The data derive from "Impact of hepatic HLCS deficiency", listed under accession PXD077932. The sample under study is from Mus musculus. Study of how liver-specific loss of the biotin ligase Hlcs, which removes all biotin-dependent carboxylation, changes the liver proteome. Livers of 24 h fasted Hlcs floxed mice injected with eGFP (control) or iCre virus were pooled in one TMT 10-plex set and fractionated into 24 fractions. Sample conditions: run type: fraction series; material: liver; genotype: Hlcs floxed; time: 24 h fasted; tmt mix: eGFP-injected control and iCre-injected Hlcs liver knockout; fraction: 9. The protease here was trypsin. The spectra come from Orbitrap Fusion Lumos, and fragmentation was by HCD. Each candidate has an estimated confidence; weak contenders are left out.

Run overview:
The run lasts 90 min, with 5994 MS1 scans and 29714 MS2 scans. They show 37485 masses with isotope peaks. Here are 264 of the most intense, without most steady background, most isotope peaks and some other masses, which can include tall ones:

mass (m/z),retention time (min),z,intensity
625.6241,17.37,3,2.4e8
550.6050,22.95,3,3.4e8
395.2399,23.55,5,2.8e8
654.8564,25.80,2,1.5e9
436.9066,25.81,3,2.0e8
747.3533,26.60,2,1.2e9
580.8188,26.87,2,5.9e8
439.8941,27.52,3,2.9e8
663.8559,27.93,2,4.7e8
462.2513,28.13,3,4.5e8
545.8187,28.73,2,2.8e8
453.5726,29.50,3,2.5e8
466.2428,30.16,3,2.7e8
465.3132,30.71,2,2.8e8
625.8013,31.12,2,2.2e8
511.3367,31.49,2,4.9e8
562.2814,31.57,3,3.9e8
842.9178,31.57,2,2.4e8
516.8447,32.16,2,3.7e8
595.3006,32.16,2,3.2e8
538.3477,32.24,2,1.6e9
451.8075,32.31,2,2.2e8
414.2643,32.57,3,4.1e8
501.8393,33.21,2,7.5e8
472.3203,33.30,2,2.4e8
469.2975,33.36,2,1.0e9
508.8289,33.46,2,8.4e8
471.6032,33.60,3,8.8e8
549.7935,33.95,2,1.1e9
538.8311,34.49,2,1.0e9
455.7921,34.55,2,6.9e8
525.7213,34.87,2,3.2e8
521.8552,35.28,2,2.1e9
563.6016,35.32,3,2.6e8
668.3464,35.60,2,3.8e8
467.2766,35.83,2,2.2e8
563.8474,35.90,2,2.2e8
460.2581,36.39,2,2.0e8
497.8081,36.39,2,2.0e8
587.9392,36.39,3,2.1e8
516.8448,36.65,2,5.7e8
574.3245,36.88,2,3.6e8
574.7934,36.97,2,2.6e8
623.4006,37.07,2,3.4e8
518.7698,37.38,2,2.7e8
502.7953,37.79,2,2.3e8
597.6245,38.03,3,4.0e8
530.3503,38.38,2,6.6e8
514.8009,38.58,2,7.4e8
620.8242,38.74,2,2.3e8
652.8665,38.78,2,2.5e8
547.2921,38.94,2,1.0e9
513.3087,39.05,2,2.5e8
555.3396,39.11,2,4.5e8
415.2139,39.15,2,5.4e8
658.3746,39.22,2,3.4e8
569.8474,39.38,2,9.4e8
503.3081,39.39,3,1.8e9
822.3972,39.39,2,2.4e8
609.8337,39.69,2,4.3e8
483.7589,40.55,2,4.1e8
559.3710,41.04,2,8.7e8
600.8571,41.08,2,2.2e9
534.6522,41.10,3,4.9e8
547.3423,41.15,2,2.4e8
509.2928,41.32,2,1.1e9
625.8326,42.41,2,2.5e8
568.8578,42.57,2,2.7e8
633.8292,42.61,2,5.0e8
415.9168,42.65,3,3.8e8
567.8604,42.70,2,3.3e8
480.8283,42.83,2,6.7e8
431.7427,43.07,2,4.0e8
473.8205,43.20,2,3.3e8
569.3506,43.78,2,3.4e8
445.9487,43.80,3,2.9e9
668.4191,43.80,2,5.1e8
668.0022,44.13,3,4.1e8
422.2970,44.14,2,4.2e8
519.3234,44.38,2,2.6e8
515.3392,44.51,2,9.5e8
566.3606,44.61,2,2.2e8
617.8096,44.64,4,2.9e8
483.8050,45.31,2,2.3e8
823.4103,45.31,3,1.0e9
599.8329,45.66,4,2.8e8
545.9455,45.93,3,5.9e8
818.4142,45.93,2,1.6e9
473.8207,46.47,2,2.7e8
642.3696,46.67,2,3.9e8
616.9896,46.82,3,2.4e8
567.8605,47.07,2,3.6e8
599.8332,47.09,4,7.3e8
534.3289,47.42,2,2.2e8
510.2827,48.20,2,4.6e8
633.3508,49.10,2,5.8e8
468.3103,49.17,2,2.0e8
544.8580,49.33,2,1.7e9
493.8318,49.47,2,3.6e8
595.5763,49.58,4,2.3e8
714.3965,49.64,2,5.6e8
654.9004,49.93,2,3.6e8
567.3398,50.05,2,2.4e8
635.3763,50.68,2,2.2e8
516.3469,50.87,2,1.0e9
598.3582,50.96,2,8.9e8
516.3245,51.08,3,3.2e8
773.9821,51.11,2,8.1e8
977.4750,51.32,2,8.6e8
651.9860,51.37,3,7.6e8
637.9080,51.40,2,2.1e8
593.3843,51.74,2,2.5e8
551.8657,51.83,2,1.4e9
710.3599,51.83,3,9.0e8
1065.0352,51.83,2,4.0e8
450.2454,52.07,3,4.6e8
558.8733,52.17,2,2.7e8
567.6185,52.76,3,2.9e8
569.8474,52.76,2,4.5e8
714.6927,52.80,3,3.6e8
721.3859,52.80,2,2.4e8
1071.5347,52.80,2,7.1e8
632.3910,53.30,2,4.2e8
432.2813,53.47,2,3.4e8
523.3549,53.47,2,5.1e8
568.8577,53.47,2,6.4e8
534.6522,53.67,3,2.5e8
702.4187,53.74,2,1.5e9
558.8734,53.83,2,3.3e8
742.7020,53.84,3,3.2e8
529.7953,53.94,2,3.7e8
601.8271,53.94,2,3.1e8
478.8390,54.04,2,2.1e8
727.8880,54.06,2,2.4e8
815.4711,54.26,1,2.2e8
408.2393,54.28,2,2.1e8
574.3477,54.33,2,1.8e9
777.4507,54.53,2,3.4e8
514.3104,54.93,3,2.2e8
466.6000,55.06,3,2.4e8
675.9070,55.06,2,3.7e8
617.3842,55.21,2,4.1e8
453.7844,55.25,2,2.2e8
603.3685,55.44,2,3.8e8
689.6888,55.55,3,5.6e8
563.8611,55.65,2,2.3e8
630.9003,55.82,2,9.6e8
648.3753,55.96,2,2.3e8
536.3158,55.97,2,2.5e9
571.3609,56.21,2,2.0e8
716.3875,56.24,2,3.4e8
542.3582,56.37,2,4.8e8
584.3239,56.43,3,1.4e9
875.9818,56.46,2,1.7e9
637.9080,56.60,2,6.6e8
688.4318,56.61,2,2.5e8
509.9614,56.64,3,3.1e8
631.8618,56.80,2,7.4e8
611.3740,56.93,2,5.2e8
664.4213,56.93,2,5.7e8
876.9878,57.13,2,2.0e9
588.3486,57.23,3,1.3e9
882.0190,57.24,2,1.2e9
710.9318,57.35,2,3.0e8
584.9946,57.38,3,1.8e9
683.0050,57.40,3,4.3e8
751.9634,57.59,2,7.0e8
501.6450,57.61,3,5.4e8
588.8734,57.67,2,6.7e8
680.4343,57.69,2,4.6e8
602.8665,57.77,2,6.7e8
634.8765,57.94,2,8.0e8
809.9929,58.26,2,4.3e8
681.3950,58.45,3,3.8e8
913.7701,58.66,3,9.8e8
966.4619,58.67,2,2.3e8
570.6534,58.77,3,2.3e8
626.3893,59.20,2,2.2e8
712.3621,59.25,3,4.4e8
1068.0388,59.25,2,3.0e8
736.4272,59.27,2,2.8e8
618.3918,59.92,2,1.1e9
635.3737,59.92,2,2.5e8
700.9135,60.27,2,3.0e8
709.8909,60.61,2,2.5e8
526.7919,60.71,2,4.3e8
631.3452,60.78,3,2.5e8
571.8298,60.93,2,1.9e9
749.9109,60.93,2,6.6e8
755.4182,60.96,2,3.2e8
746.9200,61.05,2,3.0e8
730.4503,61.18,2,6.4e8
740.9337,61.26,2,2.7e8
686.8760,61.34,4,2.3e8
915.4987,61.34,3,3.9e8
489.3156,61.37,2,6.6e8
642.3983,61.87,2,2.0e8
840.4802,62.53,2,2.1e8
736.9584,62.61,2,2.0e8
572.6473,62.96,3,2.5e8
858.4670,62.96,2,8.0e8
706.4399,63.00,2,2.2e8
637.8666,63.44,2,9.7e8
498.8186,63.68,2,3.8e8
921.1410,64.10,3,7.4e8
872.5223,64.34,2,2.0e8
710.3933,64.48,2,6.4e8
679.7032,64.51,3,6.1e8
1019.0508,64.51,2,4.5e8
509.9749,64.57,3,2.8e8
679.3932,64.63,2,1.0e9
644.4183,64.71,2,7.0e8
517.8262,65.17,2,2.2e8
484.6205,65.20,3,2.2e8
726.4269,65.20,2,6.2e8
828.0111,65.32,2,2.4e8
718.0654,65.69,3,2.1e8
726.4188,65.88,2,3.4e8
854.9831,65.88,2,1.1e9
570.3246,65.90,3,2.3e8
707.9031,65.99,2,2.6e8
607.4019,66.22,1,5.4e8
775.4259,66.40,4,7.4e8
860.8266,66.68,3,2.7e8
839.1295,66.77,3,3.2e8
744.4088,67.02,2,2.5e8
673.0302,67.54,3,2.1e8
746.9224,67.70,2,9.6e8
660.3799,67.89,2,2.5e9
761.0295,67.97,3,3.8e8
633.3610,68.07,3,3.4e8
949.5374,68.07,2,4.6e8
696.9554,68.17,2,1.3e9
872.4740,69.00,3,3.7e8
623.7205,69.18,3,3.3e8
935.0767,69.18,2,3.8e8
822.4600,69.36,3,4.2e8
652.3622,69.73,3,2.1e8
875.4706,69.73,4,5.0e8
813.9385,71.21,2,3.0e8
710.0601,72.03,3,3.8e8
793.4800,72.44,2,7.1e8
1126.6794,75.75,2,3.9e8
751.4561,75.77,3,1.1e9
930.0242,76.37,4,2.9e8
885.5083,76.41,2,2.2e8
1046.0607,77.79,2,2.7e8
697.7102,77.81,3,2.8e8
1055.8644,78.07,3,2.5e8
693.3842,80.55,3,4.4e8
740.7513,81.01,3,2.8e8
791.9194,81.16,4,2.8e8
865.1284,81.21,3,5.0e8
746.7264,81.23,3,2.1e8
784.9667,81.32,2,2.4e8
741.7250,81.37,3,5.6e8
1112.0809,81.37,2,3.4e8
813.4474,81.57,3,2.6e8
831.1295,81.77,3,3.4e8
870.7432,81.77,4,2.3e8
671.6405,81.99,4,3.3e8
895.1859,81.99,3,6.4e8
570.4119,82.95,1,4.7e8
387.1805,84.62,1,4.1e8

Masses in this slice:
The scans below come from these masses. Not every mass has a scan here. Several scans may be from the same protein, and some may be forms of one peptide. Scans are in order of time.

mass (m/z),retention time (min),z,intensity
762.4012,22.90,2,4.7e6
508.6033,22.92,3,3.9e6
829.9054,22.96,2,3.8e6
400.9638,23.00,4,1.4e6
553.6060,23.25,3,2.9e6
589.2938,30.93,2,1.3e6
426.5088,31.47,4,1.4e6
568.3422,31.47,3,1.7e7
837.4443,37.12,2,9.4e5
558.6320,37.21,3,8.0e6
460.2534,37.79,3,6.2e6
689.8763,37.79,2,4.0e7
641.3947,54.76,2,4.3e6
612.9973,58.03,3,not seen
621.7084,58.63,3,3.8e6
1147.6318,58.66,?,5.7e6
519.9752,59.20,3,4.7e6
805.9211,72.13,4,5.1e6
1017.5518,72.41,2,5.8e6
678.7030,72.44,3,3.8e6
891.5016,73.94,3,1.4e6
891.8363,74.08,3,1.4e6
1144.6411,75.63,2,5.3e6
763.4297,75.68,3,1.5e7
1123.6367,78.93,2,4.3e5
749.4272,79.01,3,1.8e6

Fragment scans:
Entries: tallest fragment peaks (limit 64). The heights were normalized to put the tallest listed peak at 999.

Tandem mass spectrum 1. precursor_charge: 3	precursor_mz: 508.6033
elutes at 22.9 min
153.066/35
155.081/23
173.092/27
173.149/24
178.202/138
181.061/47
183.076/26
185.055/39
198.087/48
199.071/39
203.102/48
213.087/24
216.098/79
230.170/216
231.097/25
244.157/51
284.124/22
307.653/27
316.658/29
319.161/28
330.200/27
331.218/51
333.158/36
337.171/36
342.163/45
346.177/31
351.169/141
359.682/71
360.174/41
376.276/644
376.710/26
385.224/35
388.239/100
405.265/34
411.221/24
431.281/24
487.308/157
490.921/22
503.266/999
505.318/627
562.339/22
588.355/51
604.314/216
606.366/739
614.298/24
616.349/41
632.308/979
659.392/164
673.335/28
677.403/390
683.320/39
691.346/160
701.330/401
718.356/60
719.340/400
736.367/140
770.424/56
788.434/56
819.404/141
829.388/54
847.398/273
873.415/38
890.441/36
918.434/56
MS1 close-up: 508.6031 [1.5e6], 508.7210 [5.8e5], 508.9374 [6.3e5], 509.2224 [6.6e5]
Possible peptides:
#1 [TMT6plex]-TGDESQATEK[TMT6plex] (confidence 99%)
Source protein: Afamin (Afm, O89020)
Peak identities:
155.081: AT-H2O internal
173.092: AT internal
198.087: SQ-H2O internal
203.102: TE-CO internal
213.087: TE-H2O internal
216.098: SQ internal
230.170: cleaved tag
231.097: TE internal
244.157: y2-H2O^2+
330.200: y4-H2O^2+
331.218: b1
376.276: y1
388.239: b2
487.308: y2-H2O
503.266: b3
505.318: y2
588.355: y3-H2O
604.314: a4
606.366: y3
614.298: b4-H2O
632.308: b4
659.392: y4-H2O
677.403: y4
691.346: a5
701.330: b5-H2O
719.340: b5
788.434: y5-NH3
819.404: a6
829.388: b6-H2O
847.398: b6
890.441: a7
918.434: b7

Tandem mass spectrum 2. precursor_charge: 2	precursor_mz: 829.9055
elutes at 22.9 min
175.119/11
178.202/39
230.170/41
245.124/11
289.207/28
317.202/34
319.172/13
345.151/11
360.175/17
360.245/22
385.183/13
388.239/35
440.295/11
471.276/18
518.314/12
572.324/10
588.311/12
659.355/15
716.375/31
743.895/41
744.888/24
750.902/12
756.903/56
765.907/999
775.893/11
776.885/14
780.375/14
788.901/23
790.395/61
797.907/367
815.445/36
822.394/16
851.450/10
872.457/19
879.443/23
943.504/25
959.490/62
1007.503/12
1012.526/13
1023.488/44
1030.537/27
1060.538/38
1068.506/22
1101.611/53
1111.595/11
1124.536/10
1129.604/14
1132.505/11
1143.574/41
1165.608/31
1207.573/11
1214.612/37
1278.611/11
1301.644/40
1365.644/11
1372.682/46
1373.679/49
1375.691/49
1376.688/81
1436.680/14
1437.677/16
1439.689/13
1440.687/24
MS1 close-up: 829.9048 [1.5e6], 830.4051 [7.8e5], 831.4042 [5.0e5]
Possible peptides:
#1 [TMT6plex]-SAM[Oxidation]TSGVQSVM[Oxidation]GSR (confidence 90%)
Source protein: Perilipin-3 (Plin3, Q9DBG5)
Peak identities:
175.119: y1
230.170: cleaved tag
245.124: y2-NH3
289.207: a1
317.202: b1
319.172: y3
360.245: a2
388.239: b2
471.276: b3-CH4SO
572.324: b4-CH4SO
588.311: y6-CH4SO
659.355: b5-CH4SO
716.375: b6-CH4SO
780.375: b6
797.907: precursor-CH4SO^2+
815.445: b7-CH4SO
851.450: a7
872.457: y9-CH4SO
879.443: b7
943.504: b8-CH4SO
959.490: y10-CH4SO
1007.503: b8
1023.488: y10
1030.537: b9-CH4SO
1060.538: y11-CH4SO
1124.536: y11
1129.604: b10-CH4SO
1207.573: y12-CH4SO
1278.611: y13-CH4SO

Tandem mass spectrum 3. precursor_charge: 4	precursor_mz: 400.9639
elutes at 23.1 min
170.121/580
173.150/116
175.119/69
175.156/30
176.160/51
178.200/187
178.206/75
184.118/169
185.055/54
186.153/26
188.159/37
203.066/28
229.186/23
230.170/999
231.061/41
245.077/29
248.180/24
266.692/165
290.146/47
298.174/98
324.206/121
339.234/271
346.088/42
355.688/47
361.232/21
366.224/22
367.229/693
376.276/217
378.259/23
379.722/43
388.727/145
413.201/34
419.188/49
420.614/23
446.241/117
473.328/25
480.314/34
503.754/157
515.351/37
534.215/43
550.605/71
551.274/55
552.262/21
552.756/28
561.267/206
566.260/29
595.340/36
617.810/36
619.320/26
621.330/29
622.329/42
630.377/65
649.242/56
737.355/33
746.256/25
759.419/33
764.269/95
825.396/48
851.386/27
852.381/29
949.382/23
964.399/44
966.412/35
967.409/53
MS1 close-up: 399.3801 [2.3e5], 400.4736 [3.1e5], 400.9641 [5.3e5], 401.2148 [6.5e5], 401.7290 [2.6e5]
Possible peptides:
#1 [TMT6plex]-HLDDDEDRK[TMT6plex] (confidence 99%)
Source protein: Protein CASC3 (Casc3, Q8K3W3)
Peak identities:
184.118: b1^2+
203.066: DD-CO internal
230.170: cleaved tag
231.061: DD internal
245.077: DE internal
266.692: y2^2+
298.174: b3^2+
324.206: y3^2+
339.234: a1
346.088: DDD internal
355.688: b4^2+
367.229: b1
376.276: y1
379.722: y4-H2O^2+
388.727: y4^2+
413.201: b5^2+
446.241: y5^2+
480.314: b2
503.754: y6^2+
515.351: y2-NH3
552.262: y7-H2O^2+
552.756: y7-NH3^2+
561.267: y7^2+
595.340: b3
617.810: y8^2+
630.377: y3-NH3
759.419: y4-NH3
825.396: b5

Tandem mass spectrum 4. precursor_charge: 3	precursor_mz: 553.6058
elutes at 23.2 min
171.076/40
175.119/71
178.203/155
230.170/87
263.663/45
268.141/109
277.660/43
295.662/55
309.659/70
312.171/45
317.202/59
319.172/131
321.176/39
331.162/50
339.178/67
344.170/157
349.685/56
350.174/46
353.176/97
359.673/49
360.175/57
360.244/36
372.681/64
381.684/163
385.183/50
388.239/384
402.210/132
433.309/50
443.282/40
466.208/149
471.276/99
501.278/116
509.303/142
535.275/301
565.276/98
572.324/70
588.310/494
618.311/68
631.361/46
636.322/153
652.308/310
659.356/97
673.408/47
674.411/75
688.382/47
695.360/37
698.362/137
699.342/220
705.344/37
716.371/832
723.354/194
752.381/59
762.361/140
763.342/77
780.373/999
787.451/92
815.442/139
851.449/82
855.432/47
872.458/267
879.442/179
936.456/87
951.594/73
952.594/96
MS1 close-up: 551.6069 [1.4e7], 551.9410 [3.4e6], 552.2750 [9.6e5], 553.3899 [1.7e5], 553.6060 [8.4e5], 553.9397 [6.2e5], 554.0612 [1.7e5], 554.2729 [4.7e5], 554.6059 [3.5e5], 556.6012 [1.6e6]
The same neutral mass as scan 2, at another charge and at about the same time. Recurring here: that scan's b1, b2, b6, b7, y1 and y3.
Possible peptides:
#1 [TMT6plex]-SAM[Oxidation]TSGVQSVM[Oxidation]GSR (confidence 99%)
Source protein: Perilipin-3 (Plin3, Q9DBG5)
Peak identities:
175.119: y1
230.170: cleaved tag
317.202: b1
319.172: y3
360.244: a2
381.684: y7-H2O^2+
388.239: b2
402.210: y4-CH4SO
466.208: y4
471.276: b3-CH4SO
501.278: y5-CH4SO
535.275: b3
565.276: y5
572.324: b4-CH4SO
588.310: y6-CH4SO
618.311: b4-H2O
636.322: b4
652.308: y6
659.356: b5-CH4SO
695.360: a5
705.344: b5-H2O
716.371: y7-CH4SO
723.354: b5
752.381: a6
762.361: b6-H2O
763.342: y7-NH3
780.373: b6
815.442: y8-CH4SO
851.449: a7
872.458: y9-CH4SO
879.442: b7
936.456: y9

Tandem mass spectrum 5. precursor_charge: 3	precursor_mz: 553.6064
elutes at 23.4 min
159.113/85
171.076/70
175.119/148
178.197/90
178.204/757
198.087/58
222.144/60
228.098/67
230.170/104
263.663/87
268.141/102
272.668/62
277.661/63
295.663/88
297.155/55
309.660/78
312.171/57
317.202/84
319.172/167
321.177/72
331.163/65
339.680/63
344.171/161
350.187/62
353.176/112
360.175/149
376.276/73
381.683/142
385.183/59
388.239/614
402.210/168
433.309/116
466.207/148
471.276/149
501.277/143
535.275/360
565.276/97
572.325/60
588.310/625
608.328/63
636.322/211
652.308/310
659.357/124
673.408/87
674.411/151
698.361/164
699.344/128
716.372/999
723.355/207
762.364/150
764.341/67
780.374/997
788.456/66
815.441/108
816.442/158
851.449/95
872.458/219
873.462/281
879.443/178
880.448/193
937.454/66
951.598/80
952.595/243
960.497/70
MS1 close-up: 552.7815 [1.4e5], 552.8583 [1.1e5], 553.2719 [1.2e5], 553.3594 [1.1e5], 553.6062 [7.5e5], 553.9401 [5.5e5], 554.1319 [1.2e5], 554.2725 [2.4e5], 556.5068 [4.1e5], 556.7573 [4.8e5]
The same neutral mass as scan 2, at another charge. Recurring here: that scan's b1, b2, b6, b7, y1 and y3.
Possible peptides:
#1 [TMT6plex]-SAM[Oxidation]TSGVQSVM[Oxidation]GSR (confidence 99%)
Source protein: Perilipin-3 (Plin3, Q9DBG5)
Peak identities:
175.119: y1
230.170: cleaved tag
317.202: b1
319.172: y3
381.683: y7-H2O^2+
388.239: b2
402.210: y4-CH4SO
466.207: y4
471.276: b3-CH4SO
501.277: y5-CH4SO
535.275: b3
565.276: y5
572.325: b4-CH4SO
588.310: y6-CH4SO
608.328: a4
636.322: b4
652.308: y6
659.357: b5-CH4SO
716.372: y7-CH4SO
723.355: b5
762.364: b6-H2O
780.374: b6
815.441: y8-CH4SO
851.449: a7
872.458: y9-CH4SO
879.443: b7
880.448: b7 iso1

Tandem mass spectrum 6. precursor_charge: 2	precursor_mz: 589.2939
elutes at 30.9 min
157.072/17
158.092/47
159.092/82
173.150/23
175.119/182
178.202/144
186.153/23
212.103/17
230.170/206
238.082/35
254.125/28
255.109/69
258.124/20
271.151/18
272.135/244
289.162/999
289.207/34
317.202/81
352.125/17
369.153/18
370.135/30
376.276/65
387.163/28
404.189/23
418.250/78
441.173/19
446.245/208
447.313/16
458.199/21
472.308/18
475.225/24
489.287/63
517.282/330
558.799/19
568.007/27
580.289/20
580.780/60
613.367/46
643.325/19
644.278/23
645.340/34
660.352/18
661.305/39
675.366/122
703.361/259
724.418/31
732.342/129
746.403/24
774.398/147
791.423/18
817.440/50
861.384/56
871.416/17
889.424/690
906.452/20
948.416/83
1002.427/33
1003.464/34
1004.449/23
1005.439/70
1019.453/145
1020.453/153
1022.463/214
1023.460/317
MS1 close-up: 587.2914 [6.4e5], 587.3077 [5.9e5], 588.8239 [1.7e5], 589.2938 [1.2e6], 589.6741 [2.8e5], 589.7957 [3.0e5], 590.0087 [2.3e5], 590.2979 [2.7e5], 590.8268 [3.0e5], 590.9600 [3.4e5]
Possible peptides:
#1 [TMT6plex]-SEAWADNR (confidence 99%)
Source protein: Perilipin-3 (Plin3, Q9DBG5)
Peak identities:
158.092: y1-NH3
159.092: imm. W
175.119: y1
230.170: cleaved tag
258.124: AW internal
271.151: y2-H2O
272.135: y2-NH3
289.162: y2
289.207: a1
317.202: b1
387.163: y3-NH3
404.189: y3
418.250: a2
446.245: b2
458.199: y4-NH3
475.225: y4
489.287: a3
517.282: b3
580.289: precursor-H2O^2+
580.780: precursor-NH3^2+
644.278: y5-NH3
661.305: y5
675.366: a4
703.361: b4
732.342: y6
746.403: a5
774.398: b5
861.384: y7
871.416: b6-H2O
889.424: b6
1003.464: b7

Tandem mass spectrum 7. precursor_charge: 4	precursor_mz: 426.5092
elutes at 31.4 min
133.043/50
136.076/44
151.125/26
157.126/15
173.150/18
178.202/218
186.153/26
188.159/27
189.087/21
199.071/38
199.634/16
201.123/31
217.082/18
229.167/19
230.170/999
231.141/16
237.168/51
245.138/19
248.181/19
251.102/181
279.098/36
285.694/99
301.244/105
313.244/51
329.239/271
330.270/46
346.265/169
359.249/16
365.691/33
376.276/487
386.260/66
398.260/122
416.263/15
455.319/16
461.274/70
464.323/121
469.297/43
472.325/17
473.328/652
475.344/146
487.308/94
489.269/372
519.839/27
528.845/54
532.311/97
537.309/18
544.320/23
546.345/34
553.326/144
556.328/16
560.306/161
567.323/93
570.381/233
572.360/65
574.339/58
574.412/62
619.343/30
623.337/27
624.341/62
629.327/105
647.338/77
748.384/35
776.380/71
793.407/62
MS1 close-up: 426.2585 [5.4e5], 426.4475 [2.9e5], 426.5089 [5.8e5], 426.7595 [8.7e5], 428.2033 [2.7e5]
Possible peptides:
#1 [TMT6plex]-VC[Carbamidomethyl]ASEK[TMT6plex]PPK[TMT6plex] (confidence 99%)
Source protein: Ubiquitin carboxyl-terminal hydrolase 5 (Usp5, P56399)
Peak identities:
133.043: imm. C(cam)
189.087: SE-CO internal
199.071: SE-H2O internal
217.082: SE internal
230.170: cleaved tag
237.168: y2^2+
285.694: y3^2+
301.244: a1
329.239: b1
359.249: y1-NH3
376.276: y1
455.319: y2-H2O
461.274: a2
464.323: y4^2+
469.297: EK[TMT6plex]-H2O internal
473.328: y2
487.308: EK[TMT6plex] internal
489.269: b2
519.839: y5-H2O^2+
528.845: y5^2+
532.311: a3
556.328: SEK[TMT6plex]-H2O internal
560.306: b3
567.323: b6^2+
570.381: y3
572.360: y6^2+
574.339: SEK[TMT6plex] internal
619.343: a4
629.327: b4-H2O
647.338: b4
748.384: a5
776.380: b5

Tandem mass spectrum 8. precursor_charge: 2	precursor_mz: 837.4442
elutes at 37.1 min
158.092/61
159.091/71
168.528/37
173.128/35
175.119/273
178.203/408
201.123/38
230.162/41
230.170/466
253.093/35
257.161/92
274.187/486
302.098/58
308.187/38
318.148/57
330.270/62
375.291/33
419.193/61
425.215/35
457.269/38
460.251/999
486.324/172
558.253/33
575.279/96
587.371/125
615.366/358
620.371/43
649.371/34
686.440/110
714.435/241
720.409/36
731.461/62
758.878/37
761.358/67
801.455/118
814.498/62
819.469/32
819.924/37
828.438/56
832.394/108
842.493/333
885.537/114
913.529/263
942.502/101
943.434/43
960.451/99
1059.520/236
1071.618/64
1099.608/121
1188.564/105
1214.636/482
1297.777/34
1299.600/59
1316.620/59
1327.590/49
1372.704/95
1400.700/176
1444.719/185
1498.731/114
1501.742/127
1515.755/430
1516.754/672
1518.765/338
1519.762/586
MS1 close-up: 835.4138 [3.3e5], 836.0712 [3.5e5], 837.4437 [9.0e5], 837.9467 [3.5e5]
Possible peptides:
#1 K[TMT6plex]QEVQAWDGEVR (confidence 70%)
#2 [TMT6plex]-KQEVQAWDGEVR (confidence 25%)
The doubt is over which residue is modified.
Source protein: Ubiquitin carboxyl-terminal hydrolase 5 (Usp5, P56399)
Peak identities under the best match:
158.092: y1-NH3
159.091: imm. W
175.119: y1
230.170: cleaved tag
257.161: y2-NH3
274.187: y2
302.098: DGE internal
330.270: a1
457.269: b6^2+
460.251: y4
486.324: b2
558.253: y5-NH3
575.279: y5
587.371: a3
615.366: b3
686.440: a4
714.435: b4
761.358: y6
814.498: a5
828.438: precursor-H2O^2+
832.394: y7
842.493: b5
885.537: a6
913.529: b6
943.434: y8-NH3
960.451: y8
1059.520: y9
1071.618: a7
1099.608: b7
1188.564: y10
1214.636: b8
1299.600: y11-NH3
1316.620: y11
1372.704: a10
1400.700: b10

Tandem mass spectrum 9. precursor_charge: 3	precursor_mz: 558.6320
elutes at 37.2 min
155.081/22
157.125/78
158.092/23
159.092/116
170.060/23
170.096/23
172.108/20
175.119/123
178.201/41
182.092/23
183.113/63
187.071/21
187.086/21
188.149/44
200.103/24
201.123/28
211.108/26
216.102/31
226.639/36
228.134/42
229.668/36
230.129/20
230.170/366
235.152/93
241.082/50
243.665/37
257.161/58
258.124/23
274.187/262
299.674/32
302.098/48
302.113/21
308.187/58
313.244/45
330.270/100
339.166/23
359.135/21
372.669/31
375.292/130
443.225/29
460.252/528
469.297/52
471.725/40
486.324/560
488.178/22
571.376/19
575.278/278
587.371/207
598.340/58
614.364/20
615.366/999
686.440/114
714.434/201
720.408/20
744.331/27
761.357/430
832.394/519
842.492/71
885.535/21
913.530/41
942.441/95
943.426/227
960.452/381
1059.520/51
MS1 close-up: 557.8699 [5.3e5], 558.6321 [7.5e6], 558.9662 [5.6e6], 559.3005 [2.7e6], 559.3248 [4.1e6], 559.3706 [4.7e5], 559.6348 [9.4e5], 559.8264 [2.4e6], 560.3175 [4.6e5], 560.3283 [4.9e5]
Possible peptides:
#1 K[TMT6plex]QEVQAWDGEVR (confidence 80%)
#2 [TMT6plex]-KQEVQAWDGEVR (confidence 15%)
The doubt is over which residue is modified.
Source protein: Ubiquitin carboxyl-terminal hydrolase 5 (Usp5, P56399)
Peak identities under the best match:
158.092: y1-NH3
159.092: imm. W
172.108: QA-CO internal
175.119: y1
187.071: GE internal
200.103: QA internal
228.134: VQ internal
230.129: AW-CO internal
230.170: cleaved tag
235.152: b2-NH3^2+
243.665: b2^2+
257.161: y2-NH3
258.124: AW internal
274.187: y2
299.674: b3-NH3^2+
302.098: DGE internal
302.113: WD internal
308.187: b3^2+
330.270: a1
359.135: WDG internal
372.669: y6-NH3^2+
443.225: y4-NH3
460.252: y4
469.297: b2-NH3
471.725: y8-H2O^2+
486.324: b2
488.178: WDGE internal
575.278: y5
587.371: a3
598.340: b3-NH3
615.366: b3
686.440: a4
714.434: b4
744.331: y6-NH3
761.357: y6
832.394: y7
842.492: b5
885.535: a6
913.530: b6
942.441: y8-H2O
943.426: y8-NH3
960.452: y8
1059.520: y9

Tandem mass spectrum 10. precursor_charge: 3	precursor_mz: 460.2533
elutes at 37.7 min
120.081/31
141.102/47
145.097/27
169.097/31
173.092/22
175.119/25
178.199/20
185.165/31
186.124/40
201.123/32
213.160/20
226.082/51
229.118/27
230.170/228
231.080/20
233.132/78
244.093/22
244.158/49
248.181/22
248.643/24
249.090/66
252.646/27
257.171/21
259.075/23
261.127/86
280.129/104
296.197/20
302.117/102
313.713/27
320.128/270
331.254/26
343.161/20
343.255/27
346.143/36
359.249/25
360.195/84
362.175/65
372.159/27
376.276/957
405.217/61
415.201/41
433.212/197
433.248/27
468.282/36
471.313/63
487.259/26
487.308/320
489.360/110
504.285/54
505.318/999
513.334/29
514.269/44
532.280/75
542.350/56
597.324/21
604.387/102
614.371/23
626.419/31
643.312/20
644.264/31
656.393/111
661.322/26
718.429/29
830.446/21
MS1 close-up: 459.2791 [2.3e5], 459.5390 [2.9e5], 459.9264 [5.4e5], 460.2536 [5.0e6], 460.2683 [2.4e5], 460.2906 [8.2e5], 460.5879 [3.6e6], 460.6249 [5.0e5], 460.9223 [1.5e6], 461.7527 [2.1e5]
Possible peptides:
#1 ATM[Oxidation]LVENVEK[TMT6plex] (confidence 99%)
Source protein: Long-chain-fatty-acid--CoA ligase 5 (Acsl5, Q8JZR0)
Peak identities:
145.097: a2
173.092: b2
185.165: LV-CO internal
201.123: VE-CO internal
213.160: LV internal
226.082: EN-H2O internal
229.118: VE internal
230.170: cleaved tag
231.080: TM[Oxidation]-H2O internal
233.132: M[Oxidation]L-CO internal
244.093: EN internal
244.158: y2-H2O^2+
249.090: TM[Oxidation] internal
261.127: M[Oxidation]L internal
302.117: b3-H2O
320.128: b3
343.161: VEN internal
359.249: y1-NH3
360.195: M[Oxidation]LV internal
362.175: TM[Oxidation]L internal
376.276: y1
405.217: a4
415.201: b4-H2O
433.212: b4
468.282: b5-CH4SO
487.308: y2-H2O
504.285: a5
505.318: y2
514.269: b5-H2O
532.280: b5
597.324: b6-CH4SO
604.387: y3
643.312: b6-H2O
661.322: b6
718.429: y4
830.446: y5-NH3

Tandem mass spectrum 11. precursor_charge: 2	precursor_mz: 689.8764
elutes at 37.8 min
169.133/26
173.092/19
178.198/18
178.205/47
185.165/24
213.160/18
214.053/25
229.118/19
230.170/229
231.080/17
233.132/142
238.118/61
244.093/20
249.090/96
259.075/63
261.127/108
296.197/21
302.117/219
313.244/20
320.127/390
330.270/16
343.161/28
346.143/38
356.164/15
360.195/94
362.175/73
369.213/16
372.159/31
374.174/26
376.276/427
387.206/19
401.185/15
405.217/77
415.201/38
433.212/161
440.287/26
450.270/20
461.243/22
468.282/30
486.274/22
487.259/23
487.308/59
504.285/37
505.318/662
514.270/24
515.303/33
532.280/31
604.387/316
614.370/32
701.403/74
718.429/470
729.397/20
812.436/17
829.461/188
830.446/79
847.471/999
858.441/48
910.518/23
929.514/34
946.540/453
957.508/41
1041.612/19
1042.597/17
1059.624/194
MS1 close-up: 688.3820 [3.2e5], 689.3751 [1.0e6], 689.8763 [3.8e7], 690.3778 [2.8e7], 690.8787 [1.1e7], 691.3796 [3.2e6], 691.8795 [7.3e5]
Same neutral mass as scan 10, at another charge and at about the same time. Recurring here: that scan's b2, b3, b4, b5, y1, y2, y3 and y4.
Possible peptides:
#1 ATM[Oxidation]LVENVEK[TMT6plex] (confidence 99%)
Source protein: Long-chain-fatty-acid--CoA ligase 5 (Acsl5, Q8JZR0)
Peak identities:
173.092: b2
185.165: LV-CO internal
213.160: LV internal
229.118: VE internal
230.170: cleaved tag
231.080: TM[Oxidation]-H2O internal
233.132: M[Oxidation]L-CO internal
244.093: EN internal
249.090: TM[Oxidation] internal
261.127: M[Oxidation]L internal
302.117: b3-H2O
320.127: b3
343.161: VEN internal
360.195: M[Oxidation]LV internal
362.175: TM[Oxidation]L internal
369.213: b4-CH4SO
376.276: y1
405.217: a4
415.201: b4-H2O
433.212: b4
461.243: TM[Oxidation]LV internal
468.282: b5-CH4SO
487.308: y2-H2O
504.285: a5
505.318: y2
514.270: b5-H2O
532.280: b5
604.387: y3
701.403: y4-NH3
718.429: y4
829.461: y5-H2O
830.446: y5-NH3
847.471: y5
929.514: y6-NH3
946.540: y6
1041.612: y7-H2O
1042.597: y7-NH3
1059.624: y7

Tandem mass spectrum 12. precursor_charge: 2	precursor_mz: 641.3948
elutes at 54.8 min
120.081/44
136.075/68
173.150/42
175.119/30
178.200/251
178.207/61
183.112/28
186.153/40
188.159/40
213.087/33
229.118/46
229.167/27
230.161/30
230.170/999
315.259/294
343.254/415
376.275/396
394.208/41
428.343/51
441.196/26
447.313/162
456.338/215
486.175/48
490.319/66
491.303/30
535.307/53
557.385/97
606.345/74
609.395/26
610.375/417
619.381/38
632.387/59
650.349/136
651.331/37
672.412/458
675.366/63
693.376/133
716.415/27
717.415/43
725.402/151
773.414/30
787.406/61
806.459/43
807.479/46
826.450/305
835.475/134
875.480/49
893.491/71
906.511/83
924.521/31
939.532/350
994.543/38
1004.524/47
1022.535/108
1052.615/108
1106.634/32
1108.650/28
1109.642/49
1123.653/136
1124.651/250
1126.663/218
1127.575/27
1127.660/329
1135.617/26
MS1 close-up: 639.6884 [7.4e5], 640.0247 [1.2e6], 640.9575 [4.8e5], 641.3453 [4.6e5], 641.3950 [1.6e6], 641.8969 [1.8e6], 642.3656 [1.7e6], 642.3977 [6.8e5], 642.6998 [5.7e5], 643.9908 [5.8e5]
Possible peptides:
#1 [TMT6plex]-IITDYAK[TMT6plex] (confidence 99%)
Source protein: Eukaryotic translation initiation factor 2D (Eif2d, Q61211)
Peak identities:
136.075: imm. Y
230.170: cleaved tag
315.259: a1
343.254: b1
376.275: y1
428.343: a2
447.313: y2
456.338: b2
557.385: b3
610.375: y3
632.387: precursor-H2O^2+
672.412: b4
725.402: y4
807.479: a5
826.450: y5
835.475: b5
906.511: b6
939.532: y6

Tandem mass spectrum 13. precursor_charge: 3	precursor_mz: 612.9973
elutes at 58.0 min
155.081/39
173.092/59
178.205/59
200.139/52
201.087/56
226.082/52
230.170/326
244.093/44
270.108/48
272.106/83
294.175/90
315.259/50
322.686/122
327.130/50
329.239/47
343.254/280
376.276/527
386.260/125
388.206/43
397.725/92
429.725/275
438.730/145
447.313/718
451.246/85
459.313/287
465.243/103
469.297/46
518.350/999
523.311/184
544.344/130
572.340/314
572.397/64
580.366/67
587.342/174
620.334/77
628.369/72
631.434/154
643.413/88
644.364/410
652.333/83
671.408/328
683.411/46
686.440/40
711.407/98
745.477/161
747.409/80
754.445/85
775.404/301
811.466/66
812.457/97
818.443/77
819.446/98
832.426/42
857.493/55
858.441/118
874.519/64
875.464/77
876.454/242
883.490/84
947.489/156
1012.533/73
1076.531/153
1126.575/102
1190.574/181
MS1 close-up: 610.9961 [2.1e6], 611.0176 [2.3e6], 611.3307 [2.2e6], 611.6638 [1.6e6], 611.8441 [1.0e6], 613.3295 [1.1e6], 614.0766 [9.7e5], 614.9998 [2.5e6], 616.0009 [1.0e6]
Possible peptides:
#1 [TMT6plex]-VGWVM[Oxidation]GPDNIM[Oxidation]K[TMT6plex] (confidence 99%)
Source protein: Kynurenine--oxoglutarate transaminase 1 (Kyat1, Q8BTY1)
Peak identities:
230.170: cleaved tag
329.239: b1
376.276: y1
386.260: b2
459.313: y2-CH4SO
523.311: y2
544.344: a3
572.340: b3
572.397: y3-CH4SO
643.413: a4
671.408: b4
686.440: y4-CH4SO
754.445: b5-CH4SO
811.466: b6-CH4SO
818.443: b5
875.464: b6

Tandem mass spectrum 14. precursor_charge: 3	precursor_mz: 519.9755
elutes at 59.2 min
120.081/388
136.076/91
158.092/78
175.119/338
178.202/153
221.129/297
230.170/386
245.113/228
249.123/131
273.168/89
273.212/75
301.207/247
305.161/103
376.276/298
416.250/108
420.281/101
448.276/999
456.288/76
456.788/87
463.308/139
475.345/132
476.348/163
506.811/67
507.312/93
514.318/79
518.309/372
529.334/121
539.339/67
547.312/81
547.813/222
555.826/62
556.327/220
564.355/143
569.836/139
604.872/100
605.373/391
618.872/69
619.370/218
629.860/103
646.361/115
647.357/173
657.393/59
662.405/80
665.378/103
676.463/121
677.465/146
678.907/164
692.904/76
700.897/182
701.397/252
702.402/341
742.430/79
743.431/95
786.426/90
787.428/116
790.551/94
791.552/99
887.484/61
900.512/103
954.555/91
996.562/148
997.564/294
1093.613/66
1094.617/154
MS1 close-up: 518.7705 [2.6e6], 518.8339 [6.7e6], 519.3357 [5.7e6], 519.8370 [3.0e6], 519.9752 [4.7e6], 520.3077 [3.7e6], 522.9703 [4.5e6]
Possible peptides:
#1 [TMT6plex]-AFPPLREPVFR (confidence 99%)
Source protein: Small ribosomal subunit protein mS23 (Mrps23, Q8VE22)
Peak identities:
120.081: imm. F
158.092: y1-NH3
175.119: y1
230.170: cleaved tag
273.212: a1
301.207: b1
305.161: y2-NH3
420.281: a2
448.276: b2
456.288: b6^2+
456.788: b6^2+ iso1
518.309: y4
547.312: y9-NH3^2+
555.826: y9^2+
618.872: b9^2+
647.357: y5
786.426: y6-NH3
996.562: y8-NH3
1093.613: y9-NH3

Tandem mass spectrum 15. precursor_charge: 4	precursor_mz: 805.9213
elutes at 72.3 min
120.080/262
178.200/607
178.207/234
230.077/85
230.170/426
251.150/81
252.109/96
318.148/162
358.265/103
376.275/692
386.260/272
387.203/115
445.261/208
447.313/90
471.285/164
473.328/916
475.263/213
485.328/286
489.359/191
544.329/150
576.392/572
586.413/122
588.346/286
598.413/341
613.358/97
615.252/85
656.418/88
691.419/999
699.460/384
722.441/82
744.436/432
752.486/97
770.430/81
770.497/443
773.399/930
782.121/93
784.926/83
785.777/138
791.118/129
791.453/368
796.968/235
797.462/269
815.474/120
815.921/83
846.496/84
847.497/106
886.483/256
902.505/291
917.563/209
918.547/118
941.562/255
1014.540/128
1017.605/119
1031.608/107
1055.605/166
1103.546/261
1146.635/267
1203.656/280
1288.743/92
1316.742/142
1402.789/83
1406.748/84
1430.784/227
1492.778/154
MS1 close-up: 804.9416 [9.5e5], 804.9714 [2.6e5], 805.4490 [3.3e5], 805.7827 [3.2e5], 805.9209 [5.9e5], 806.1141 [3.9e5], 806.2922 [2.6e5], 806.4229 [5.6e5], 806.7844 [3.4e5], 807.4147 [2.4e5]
Possible peptides:
#1 [TMT6plex]-SQVNDLQATFSGIHSFQDLSAGVLAQTR isolated at M+1 (confidence 90%)
Source protein: Perilipin-3 (Plin3, Q9DBG5)
Peak identities:
120.080: imm. F
230.170: cleaved tag
387.203: y3-NH3
445.261: b2
475.263: y4
544.329: b3
588.346: y5
744.436: y7
773.399: b5
797.462: y8-H2O
815.474: y8
886.483: b6
902.505: y9
1014.540: b7
1492.778: y14

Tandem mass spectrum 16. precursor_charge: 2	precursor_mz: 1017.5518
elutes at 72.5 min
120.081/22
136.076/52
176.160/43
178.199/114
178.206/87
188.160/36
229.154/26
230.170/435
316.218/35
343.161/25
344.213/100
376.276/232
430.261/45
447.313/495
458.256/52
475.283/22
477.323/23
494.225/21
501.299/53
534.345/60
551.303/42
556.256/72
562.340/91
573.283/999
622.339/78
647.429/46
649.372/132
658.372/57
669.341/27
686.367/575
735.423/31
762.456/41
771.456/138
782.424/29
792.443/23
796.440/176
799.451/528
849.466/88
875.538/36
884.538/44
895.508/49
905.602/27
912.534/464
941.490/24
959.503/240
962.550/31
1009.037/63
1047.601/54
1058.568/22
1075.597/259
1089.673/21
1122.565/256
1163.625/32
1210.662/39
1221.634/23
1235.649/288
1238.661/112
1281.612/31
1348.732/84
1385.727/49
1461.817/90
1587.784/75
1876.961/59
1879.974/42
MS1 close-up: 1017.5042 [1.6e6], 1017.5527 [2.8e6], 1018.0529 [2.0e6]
Possible peptides:
#1 [TMT6plex]-NNDLILYYFSDAK[TMT6plex] (confidence 99%)
Source protein: Long-chain-fatty-acid--CoA ligase 5 (Acsl5, Q8JZR0)
Peak identities:
120.081: imm. F
136.076: imm. Y
230.170: cleaved tag
316.218: a1
343.161: NDL internal
344.213: b1
376.276: y1
430.261: a2
447.313: y2
458.256: b2
556.256: b3-NH3
562.340: y3
573.283: b3
649.372: y4
658.372: a4
669.341: b4-NH3
686.367: b4
771.456: a5
782.424: b5-NH3
796.440: y5
799.451: b5
884.538: a6
895.508: b6-NH3
912.534: b6
941.490: y6-H2O
959.503: y6
1009.037: precursor-NH3^2+
1047.601: a7
1058.568: b7-NH3
1075.597: b7
1122.565: y7
1210.662: a8
1221.634: b8-NH3
1235.649: y8
1238.661: b8
1348.732: y9
1385.727: b9
1461.817: y10
1587.784: b11

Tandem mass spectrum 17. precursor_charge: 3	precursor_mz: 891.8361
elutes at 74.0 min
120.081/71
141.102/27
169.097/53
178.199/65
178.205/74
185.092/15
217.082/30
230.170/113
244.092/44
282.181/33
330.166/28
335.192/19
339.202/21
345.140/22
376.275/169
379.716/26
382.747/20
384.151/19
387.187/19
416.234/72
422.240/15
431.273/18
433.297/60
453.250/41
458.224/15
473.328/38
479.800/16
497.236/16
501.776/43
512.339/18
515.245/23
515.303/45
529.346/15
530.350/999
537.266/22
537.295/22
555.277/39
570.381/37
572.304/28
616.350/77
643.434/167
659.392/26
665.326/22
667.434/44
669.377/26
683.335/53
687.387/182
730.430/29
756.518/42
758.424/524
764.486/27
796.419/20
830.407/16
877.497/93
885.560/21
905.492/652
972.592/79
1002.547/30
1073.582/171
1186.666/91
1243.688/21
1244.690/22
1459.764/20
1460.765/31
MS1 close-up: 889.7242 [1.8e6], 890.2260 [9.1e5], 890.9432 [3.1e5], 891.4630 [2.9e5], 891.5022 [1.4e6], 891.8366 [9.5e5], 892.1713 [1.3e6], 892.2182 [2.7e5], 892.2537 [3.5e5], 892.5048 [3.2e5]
Possible peptides:
#1 [TMT6plex]-ADVTAAFPALGTDQISELIPGK[TMT6plex] isolated at M+1 (confidence 99%)
Source protein: Eukaryotic translation initiation factor 2D (Eif2d, Q61211)
Peak identities:
120.081: imm. F
141.102: PA-CO internal
169.097: PA internal
217.082: TD internal
230.170: cleaved tag
244.092: DQ internal
282.181: PAL internal
330.166: ISE internal
339.202: PALG internal
345.140: TDQ internal
376.275: y1
387.187: DVTA internal
416.234: b2
433.297: y2
458.224: TDQI internal
512.339: y3-H2O
515.303: b3
530.350: y3
555.277: PALGTD internal
616.350: b4
643.434: y4
659.392: a5
669.377: b5-H2O
687.387: b5
730.430: a6
756.518: y5
758.424: b6
877.497: a7
885.560: y6
905.492: b7
972.592: y7
1002.547: b8
1073.582: b9
1186.666: b10
1243.688: b11
1244.690: b11 iso1
1459.764: b13
1460.765: b13 iso1

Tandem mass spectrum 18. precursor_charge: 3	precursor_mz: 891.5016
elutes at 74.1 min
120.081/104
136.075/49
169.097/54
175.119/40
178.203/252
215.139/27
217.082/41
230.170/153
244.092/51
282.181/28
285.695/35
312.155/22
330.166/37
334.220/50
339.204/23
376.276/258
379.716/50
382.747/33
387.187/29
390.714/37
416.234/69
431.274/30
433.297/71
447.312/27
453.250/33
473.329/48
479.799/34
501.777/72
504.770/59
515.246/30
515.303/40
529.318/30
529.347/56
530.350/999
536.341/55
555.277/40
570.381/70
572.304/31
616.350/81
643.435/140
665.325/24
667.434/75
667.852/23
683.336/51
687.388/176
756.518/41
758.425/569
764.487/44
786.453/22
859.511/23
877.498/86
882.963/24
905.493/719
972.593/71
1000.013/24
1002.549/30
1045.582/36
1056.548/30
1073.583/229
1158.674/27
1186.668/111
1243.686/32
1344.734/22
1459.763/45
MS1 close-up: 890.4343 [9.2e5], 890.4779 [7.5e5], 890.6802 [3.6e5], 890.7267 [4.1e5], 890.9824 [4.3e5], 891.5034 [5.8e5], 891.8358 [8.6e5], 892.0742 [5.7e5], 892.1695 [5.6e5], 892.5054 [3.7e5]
Possible peptides:
#1 [TMT6plex]-ADVTAAFPALGTDQISELIPGK[TMT6plex] (confidence 99%)
Source protein: Eukaryotic translation initiation factor 2D (Eif2d, Q61211)
Peak identities:
120.081: imm. F
169.097: PA internal
217.082: TD internal
230.170: cleaved tag
244.092: DQ internal
282.181: PAL internal
312.155: ISE-H2O internal
330.166: ISE internal
339.204: PALG internal
376.276: y1
387.187: DVTA internal
416.234: b2
433.297: y2
515.303: b3
530.350: y3
555.277: PALGTD internal
616.350: b4
643.435: y4
687.388: b5
756.518: y5
758.425: b6
877.498: a7
905.493: b7
972.593: y7
1002.549: b8
1045.582: a9
1073.583: b9
1158.674: a10
1186.668: b10
1243.686: b11
1344.734: b12
1459.763: b13

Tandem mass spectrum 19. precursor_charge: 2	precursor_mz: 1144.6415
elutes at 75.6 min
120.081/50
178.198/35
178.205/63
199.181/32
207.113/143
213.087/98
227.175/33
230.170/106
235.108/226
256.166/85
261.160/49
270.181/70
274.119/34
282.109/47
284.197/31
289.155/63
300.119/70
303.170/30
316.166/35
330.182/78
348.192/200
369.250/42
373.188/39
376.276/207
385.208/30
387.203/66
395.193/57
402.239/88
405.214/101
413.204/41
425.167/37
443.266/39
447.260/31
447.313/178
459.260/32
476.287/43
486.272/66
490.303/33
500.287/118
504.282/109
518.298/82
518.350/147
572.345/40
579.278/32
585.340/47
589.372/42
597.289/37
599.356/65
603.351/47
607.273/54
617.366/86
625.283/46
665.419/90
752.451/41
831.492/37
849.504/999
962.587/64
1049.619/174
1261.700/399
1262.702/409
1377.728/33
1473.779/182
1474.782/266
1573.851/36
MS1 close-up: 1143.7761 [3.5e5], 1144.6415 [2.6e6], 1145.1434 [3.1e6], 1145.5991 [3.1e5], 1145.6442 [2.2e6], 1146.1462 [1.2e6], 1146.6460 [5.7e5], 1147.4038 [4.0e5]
Possible peptides:
#1 SFLIGVVVPDPDSLPSFAAK[TMT6plex] (confidence 99%)
Source protein: Long-chain-fatty-acid--CoA ligase 5 (Acsl5, Q8JZR0)
Peak identities:
120.081: imm. F
199.181: LI-CO internal
207.113: a2
213.087: PD internal
227.175: LI internal
230.170: cleaved tag
235.108: b2
256.166: GVV internal
261.160: FL internal
270.181: IGV internal
282.109: PDS-H2O internal
284.197: LIG internal
300.119: PDS internal
330.182: b3-H2O
348.192: b3
369.250: IGVV internal
376.276: y1
385.208: SLPS internal
413.204: PDSL internal
425.167: PDPD internal
443.266: b4-H2O
447.313: y2
490.303: a5
500.287: b5-H2O
518.298: b5
518.350: y3
589.372: a6
597.289: PDSLPS internal
599.356: b6-H2O
617.366: b6
625.283: PDPDSL internal
665.419: y4
752.451: y5
831.492: y6-H2O
849.504: y6
962.587: y7
1049.619: y8
1261.700: y10
1262.702: y10 iso1
1473.779: y12
1474.782: y12 iso1

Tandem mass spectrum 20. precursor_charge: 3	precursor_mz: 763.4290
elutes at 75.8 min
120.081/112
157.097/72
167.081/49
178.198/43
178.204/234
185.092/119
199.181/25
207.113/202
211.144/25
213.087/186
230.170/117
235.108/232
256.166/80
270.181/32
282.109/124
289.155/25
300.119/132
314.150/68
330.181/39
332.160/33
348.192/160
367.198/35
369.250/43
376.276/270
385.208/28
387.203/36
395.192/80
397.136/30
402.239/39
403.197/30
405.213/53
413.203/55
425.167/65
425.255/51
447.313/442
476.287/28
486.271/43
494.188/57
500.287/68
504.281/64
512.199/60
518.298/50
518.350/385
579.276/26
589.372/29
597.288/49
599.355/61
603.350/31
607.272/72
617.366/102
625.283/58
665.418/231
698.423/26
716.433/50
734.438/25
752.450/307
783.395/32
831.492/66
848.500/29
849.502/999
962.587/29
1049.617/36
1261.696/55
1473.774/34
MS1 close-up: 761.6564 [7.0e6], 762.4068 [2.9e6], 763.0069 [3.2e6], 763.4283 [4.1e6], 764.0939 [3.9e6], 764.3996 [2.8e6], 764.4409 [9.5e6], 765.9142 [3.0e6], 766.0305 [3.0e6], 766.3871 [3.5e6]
The same neutral mass as scan 19, at another charge and at about the same time. Shared peaks include that scan's y3, y4, y5, y6, y7, y8, y10 and y12.
Possible peptides:
#1 SFLIGVVVPDPDSLPSFAAK[TMT6plex] (confidence 95%)
Source protein: Long-chain-fatty-acid--CoA ligase 5 (Acsl5, Q8JZR0)
Peak identities:
120.081: imm. F
157.097: GV internal
167.081: PS-H2O internal
185.092: PS internal
207.113: a2
211.144: LP internal
213.087: PD internal
230.170: cleaved tag
235.108: b2
256.166: GVV internal
270.181: IGV internal
282.109: PDS-H2O internal
300.119: PDS internal
314.150: PSF-H2O internal
330.181: b3-H2O
332.160: PSF internal
348.192: b3
369.250: IGVV internal
376.276: y1
385.208: SLPS internal
403.197: PSFA internal
413.203: PDSL internal
425.167: PDPD internal
425.255: y6^2+
447.313: y2
500.287: b5-H2O
512.199: PDPDS internal
518.298: b5
518.350: y3
589.372: a6
597.288: PDSLPS internal
599.355: b6-H2O
617.366: b6
625.283: PDPDSL internal
665.418: y4
698.423: b7-H2O
716.433: b7
734.438: y5-H2O
752.450: y5
831.492: y6-H2O
849.502: y6
962.587: y7
1049.617: y8
1261.696: y10
1473.774: y12

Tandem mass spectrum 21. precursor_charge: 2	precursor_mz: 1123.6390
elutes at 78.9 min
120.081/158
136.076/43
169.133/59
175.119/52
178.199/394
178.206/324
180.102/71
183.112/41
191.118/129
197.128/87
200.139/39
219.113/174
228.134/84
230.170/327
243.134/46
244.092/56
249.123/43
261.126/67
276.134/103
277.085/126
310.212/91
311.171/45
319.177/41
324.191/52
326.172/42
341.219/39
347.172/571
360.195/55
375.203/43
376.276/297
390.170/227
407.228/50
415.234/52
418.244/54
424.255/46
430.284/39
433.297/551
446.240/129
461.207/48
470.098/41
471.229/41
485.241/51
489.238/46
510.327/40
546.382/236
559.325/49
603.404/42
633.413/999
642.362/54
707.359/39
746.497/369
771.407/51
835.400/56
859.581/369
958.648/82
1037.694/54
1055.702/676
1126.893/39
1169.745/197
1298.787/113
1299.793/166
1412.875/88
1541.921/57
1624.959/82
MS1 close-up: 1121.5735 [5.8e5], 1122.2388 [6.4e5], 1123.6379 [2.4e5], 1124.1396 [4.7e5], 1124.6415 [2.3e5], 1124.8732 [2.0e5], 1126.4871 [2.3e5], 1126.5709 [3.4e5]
Possible peptides:
#1 AFQVLM[Oxidation]ELENPVLISLGK[TMT6plex] (confidence 99%)
Source protein: Phospholysine phosphohistidine inorganic pyrophosphate phosphatase (Lhpp, Q9D7I5)
Peak identities:
120.081: imm. F
169.133: PV-CO internal
191.118: a2
197.128: PV internal
200.139: QV-CO internal
219.113: b2
228.134: QV internal
230.170: cleaved tag
243.134: EL internal
244.092: EN internal
261.126: LM[Oxidation] internal
276.134: FQ internal
277.085: M[Oxidation]E internal
310.212: PVL internal
311.171: NPV internal
319.177: a3
341.219: QVL internal
347.172: b3
360.195: VLM[Oxidation] internal
375.203: FQV internal
376.276: y1
390.170: LM[Oxidation]E internal
418.244: a4
424.255: NPVL internal
433.297: y2
446.240: b4
489.238: VLM[Oxidation]E internal
510.327: PVLIS internal
546.382: y3
559.325: b5
633.413: y4
642.362: b6-CH4SO
746.497: y5
771.407: b7-CH4SO
835.400: b7
859.581: y6
958.648: y7
1037.694: y8-H2O
1055.702: y8
1169.745: y9
1298.787: y10
1299.793: y10 iso1

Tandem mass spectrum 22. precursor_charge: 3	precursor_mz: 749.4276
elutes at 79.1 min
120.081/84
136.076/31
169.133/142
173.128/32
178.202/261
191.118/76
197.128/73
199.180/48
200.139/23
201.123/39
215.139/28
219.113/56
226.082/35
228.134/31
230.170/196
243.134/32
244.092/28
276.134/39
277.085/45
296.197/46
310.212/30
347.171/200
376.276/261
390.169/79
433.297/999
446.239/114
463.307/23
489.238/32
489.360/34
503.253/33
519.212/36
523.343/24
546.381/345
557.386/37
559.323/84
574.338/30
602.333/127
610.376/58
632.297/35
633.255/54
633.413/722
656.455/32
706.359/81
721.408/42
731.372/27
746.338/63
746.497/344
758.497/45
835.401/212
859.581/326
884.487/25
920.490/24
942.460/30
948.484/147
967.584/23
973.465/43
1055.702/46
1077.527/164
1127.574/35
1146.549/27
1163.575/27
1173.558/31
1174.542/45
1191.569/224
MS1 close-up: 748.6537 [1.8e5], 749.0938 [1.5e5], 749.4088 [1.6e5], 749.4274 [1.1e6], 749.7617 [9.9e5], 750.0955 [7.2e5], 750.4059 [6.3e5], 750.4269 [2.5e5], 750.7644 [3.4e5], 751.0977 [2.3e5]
Same neutral mass as scan 21, at another charge and at about the same time. Recurring here: that scan's b7, y1, y2, y3, y4, y5, y6 and y8.
Possible peptides:
#1 AFQVLM[Oxidation]ELENPVLISLGK[TMT6plex] (confidence 99%)
Source protein: Phospholysine phosphohistidine inorganic pyrophosphate phosphatase (Lhpp, Q9D7I5)
Peak identities:
120.081: imm. F
169.133: PV-CO internal
173.128: IS-CO internal
191.118: a2
197.128: PV internal
200.139: QV-CO internal
201.123: IS internal
215.139: EL-CO internal
219.113: b2
226.082: EN-H2O internal
228.134: QV internal
230.170: cleaved tag
243.134: EL internal
244.092: EN internal
276.134: FQ internal
277.085: M[Oxidation]E internal
310.212: PVL internal
347.171: b3
376.276: y1
390.169: LM[Oxidation]E internal
433.297: y2
446.239: b4
489.238: VLM[Oxidation]E internal
503.253: LM[Oxidation]EL internal
519.212: M[Oxidation]ELE internal
546.381: y3
559.323: b5
633.413: y4
706.359: b6
746.497: y5
835.401: b7
859.581: y6
884.487: b8-CH4SO
920.490: a8
948.484: b8
1055.702: y8
1077.527: b9
1127.574: b10-CH4SO
1163.575: a10
1173.558: b10-H2O
1174.542: b10-NH3
1191.569: b10

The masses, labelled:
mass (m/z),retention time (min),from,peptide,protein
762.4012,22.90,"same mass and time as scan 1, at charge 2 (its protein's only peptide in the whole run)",[TMT6plex]-TGDESQATEK[TMT6plex],Afm (rests on one peptide)
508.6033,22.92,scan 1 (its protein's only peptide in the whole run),[TMT6plex]-TGDESQATEK[TMT6plex],Afm (rests on one peptide)
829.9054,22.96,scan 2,[TMT6plex]-SAM[Oxidation]TSGVQSVM[Oxidation]GSR,Plin3
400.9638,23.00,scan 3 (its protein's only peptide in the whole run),[TMT6plex]-HLDDDEDRK[TMT6plex],Casc3 (rests on one peptide)
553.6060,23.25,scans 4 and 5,[TMT6plex]-SAM[Oxidation]TSGVQSVM[Oxidation]GSR,Plin3
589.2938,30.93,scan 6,[TMT6plex]-SEAWADNR,Plin3
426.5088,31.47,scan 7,[TMT6plex]-VC[Carbamidomethyl]ASEK[TMT6plex]PPK[TMT6plex],Usp5
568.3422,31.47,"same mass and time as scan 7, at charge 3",[TMT6plex]-VC[Carbamidomethyl]ASEK[TMT6plex]PPK[TMT6plex],Usp5
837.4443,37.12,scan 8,K[TMT6plex]QEVQAWDGEVR (site uncertain),Usp5
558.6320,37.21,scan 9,K[TMT6plex]QEVQAWDGEVR (site uncertain),Usp5
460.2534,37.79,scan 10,ATM[Oxidation]LVENVEK[TMT6plex],Acsl5
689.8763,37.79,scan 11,ATM[Oxidation]LVENVEK[TMT6plex],Acsl5
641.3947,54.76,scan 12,[TMT6plex]-IITDYAK[TMT6plex],Eif2d
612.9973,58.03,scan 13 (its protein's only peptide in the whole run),[TMT6plex]-VGWVM[Oxidation]GPDNIM[Oxidation]K[TMT6plex],Kyat1 (rests on one peptide)
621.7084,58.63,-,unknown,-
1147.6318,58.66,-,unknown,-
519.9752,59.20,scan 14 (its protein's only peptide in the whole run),[TMT6plex]-AFPPLREPVFR,Mrps23 (rests on one peptide)
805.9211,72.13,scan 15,[TMT6plex]-SQVNDLQATFSGIHSFQDLSAGVLAQTR isolated at M+1,Plin3
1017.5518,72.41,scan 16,[TMT6plex]-NNDLILYYFSDAK[TMT6plex],Acsl5
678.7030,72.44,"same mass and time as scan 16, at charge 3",[TMT6plex]-NNDLILYYFSDAK[TMT6plex],Acsl5
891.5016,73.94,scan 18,[TMT6plex]-ADVTAAFPALGTDQISELIPGK[TMT6plex],Eif2d
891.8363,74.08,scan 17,[TMT6plex]-ADVTAAFPALGTDQISELIPGK[TMT6plex] isolated at M+1,Eif2d
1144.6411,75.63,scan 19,SFLIGVVVPDPDSLPSFAAK[TMT6plex],Acsl5
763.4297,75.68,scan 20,SFLIGVVVPDPDSLPSFAAK[TMT6plex],Acsl5
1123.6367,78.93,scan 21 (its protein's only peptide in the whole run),AFQVLM[Oxidation]ELENPVLISLGK[TMT6plex],Lhpp (rests on one peptide)
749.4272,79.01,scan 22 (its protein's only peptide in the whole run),AFQVLM[Oxidation]ELENPVLISLGK[TMT6plex],Lhpp (rests on one peptide)

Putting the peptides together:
- Scans 2, 4, 5, 6 and 15: 3 peptides of Perilipin-3 (Plin3, Q9DBG5). These scans cover residues 171-184, 200-207 and 368-395 of its 437 residues.
- Scans 7, 8 and 9: 2 peptides of Ubiquitin carboxyl-terminal hydrolase 5 (Usp5, P56399). These scans cover residues 163-174 and 837-845 of its 858 residues.
- Scans 10, 11, 16, 19 and 20: 3 peptides of Long-chain-fatty-acid--CoA ligase 5 (Acsl5, Q8JZR0). These scans cover residues 63-75, 191-200 and 580-599 of its 683 residues.
- Scans 12, 17 and 18: 2 peptides of Eukaryotic translation initiation factor 2D (Eif2d, Q61211). These scans cover residues 24-45 and 401-407 of its 570 residues.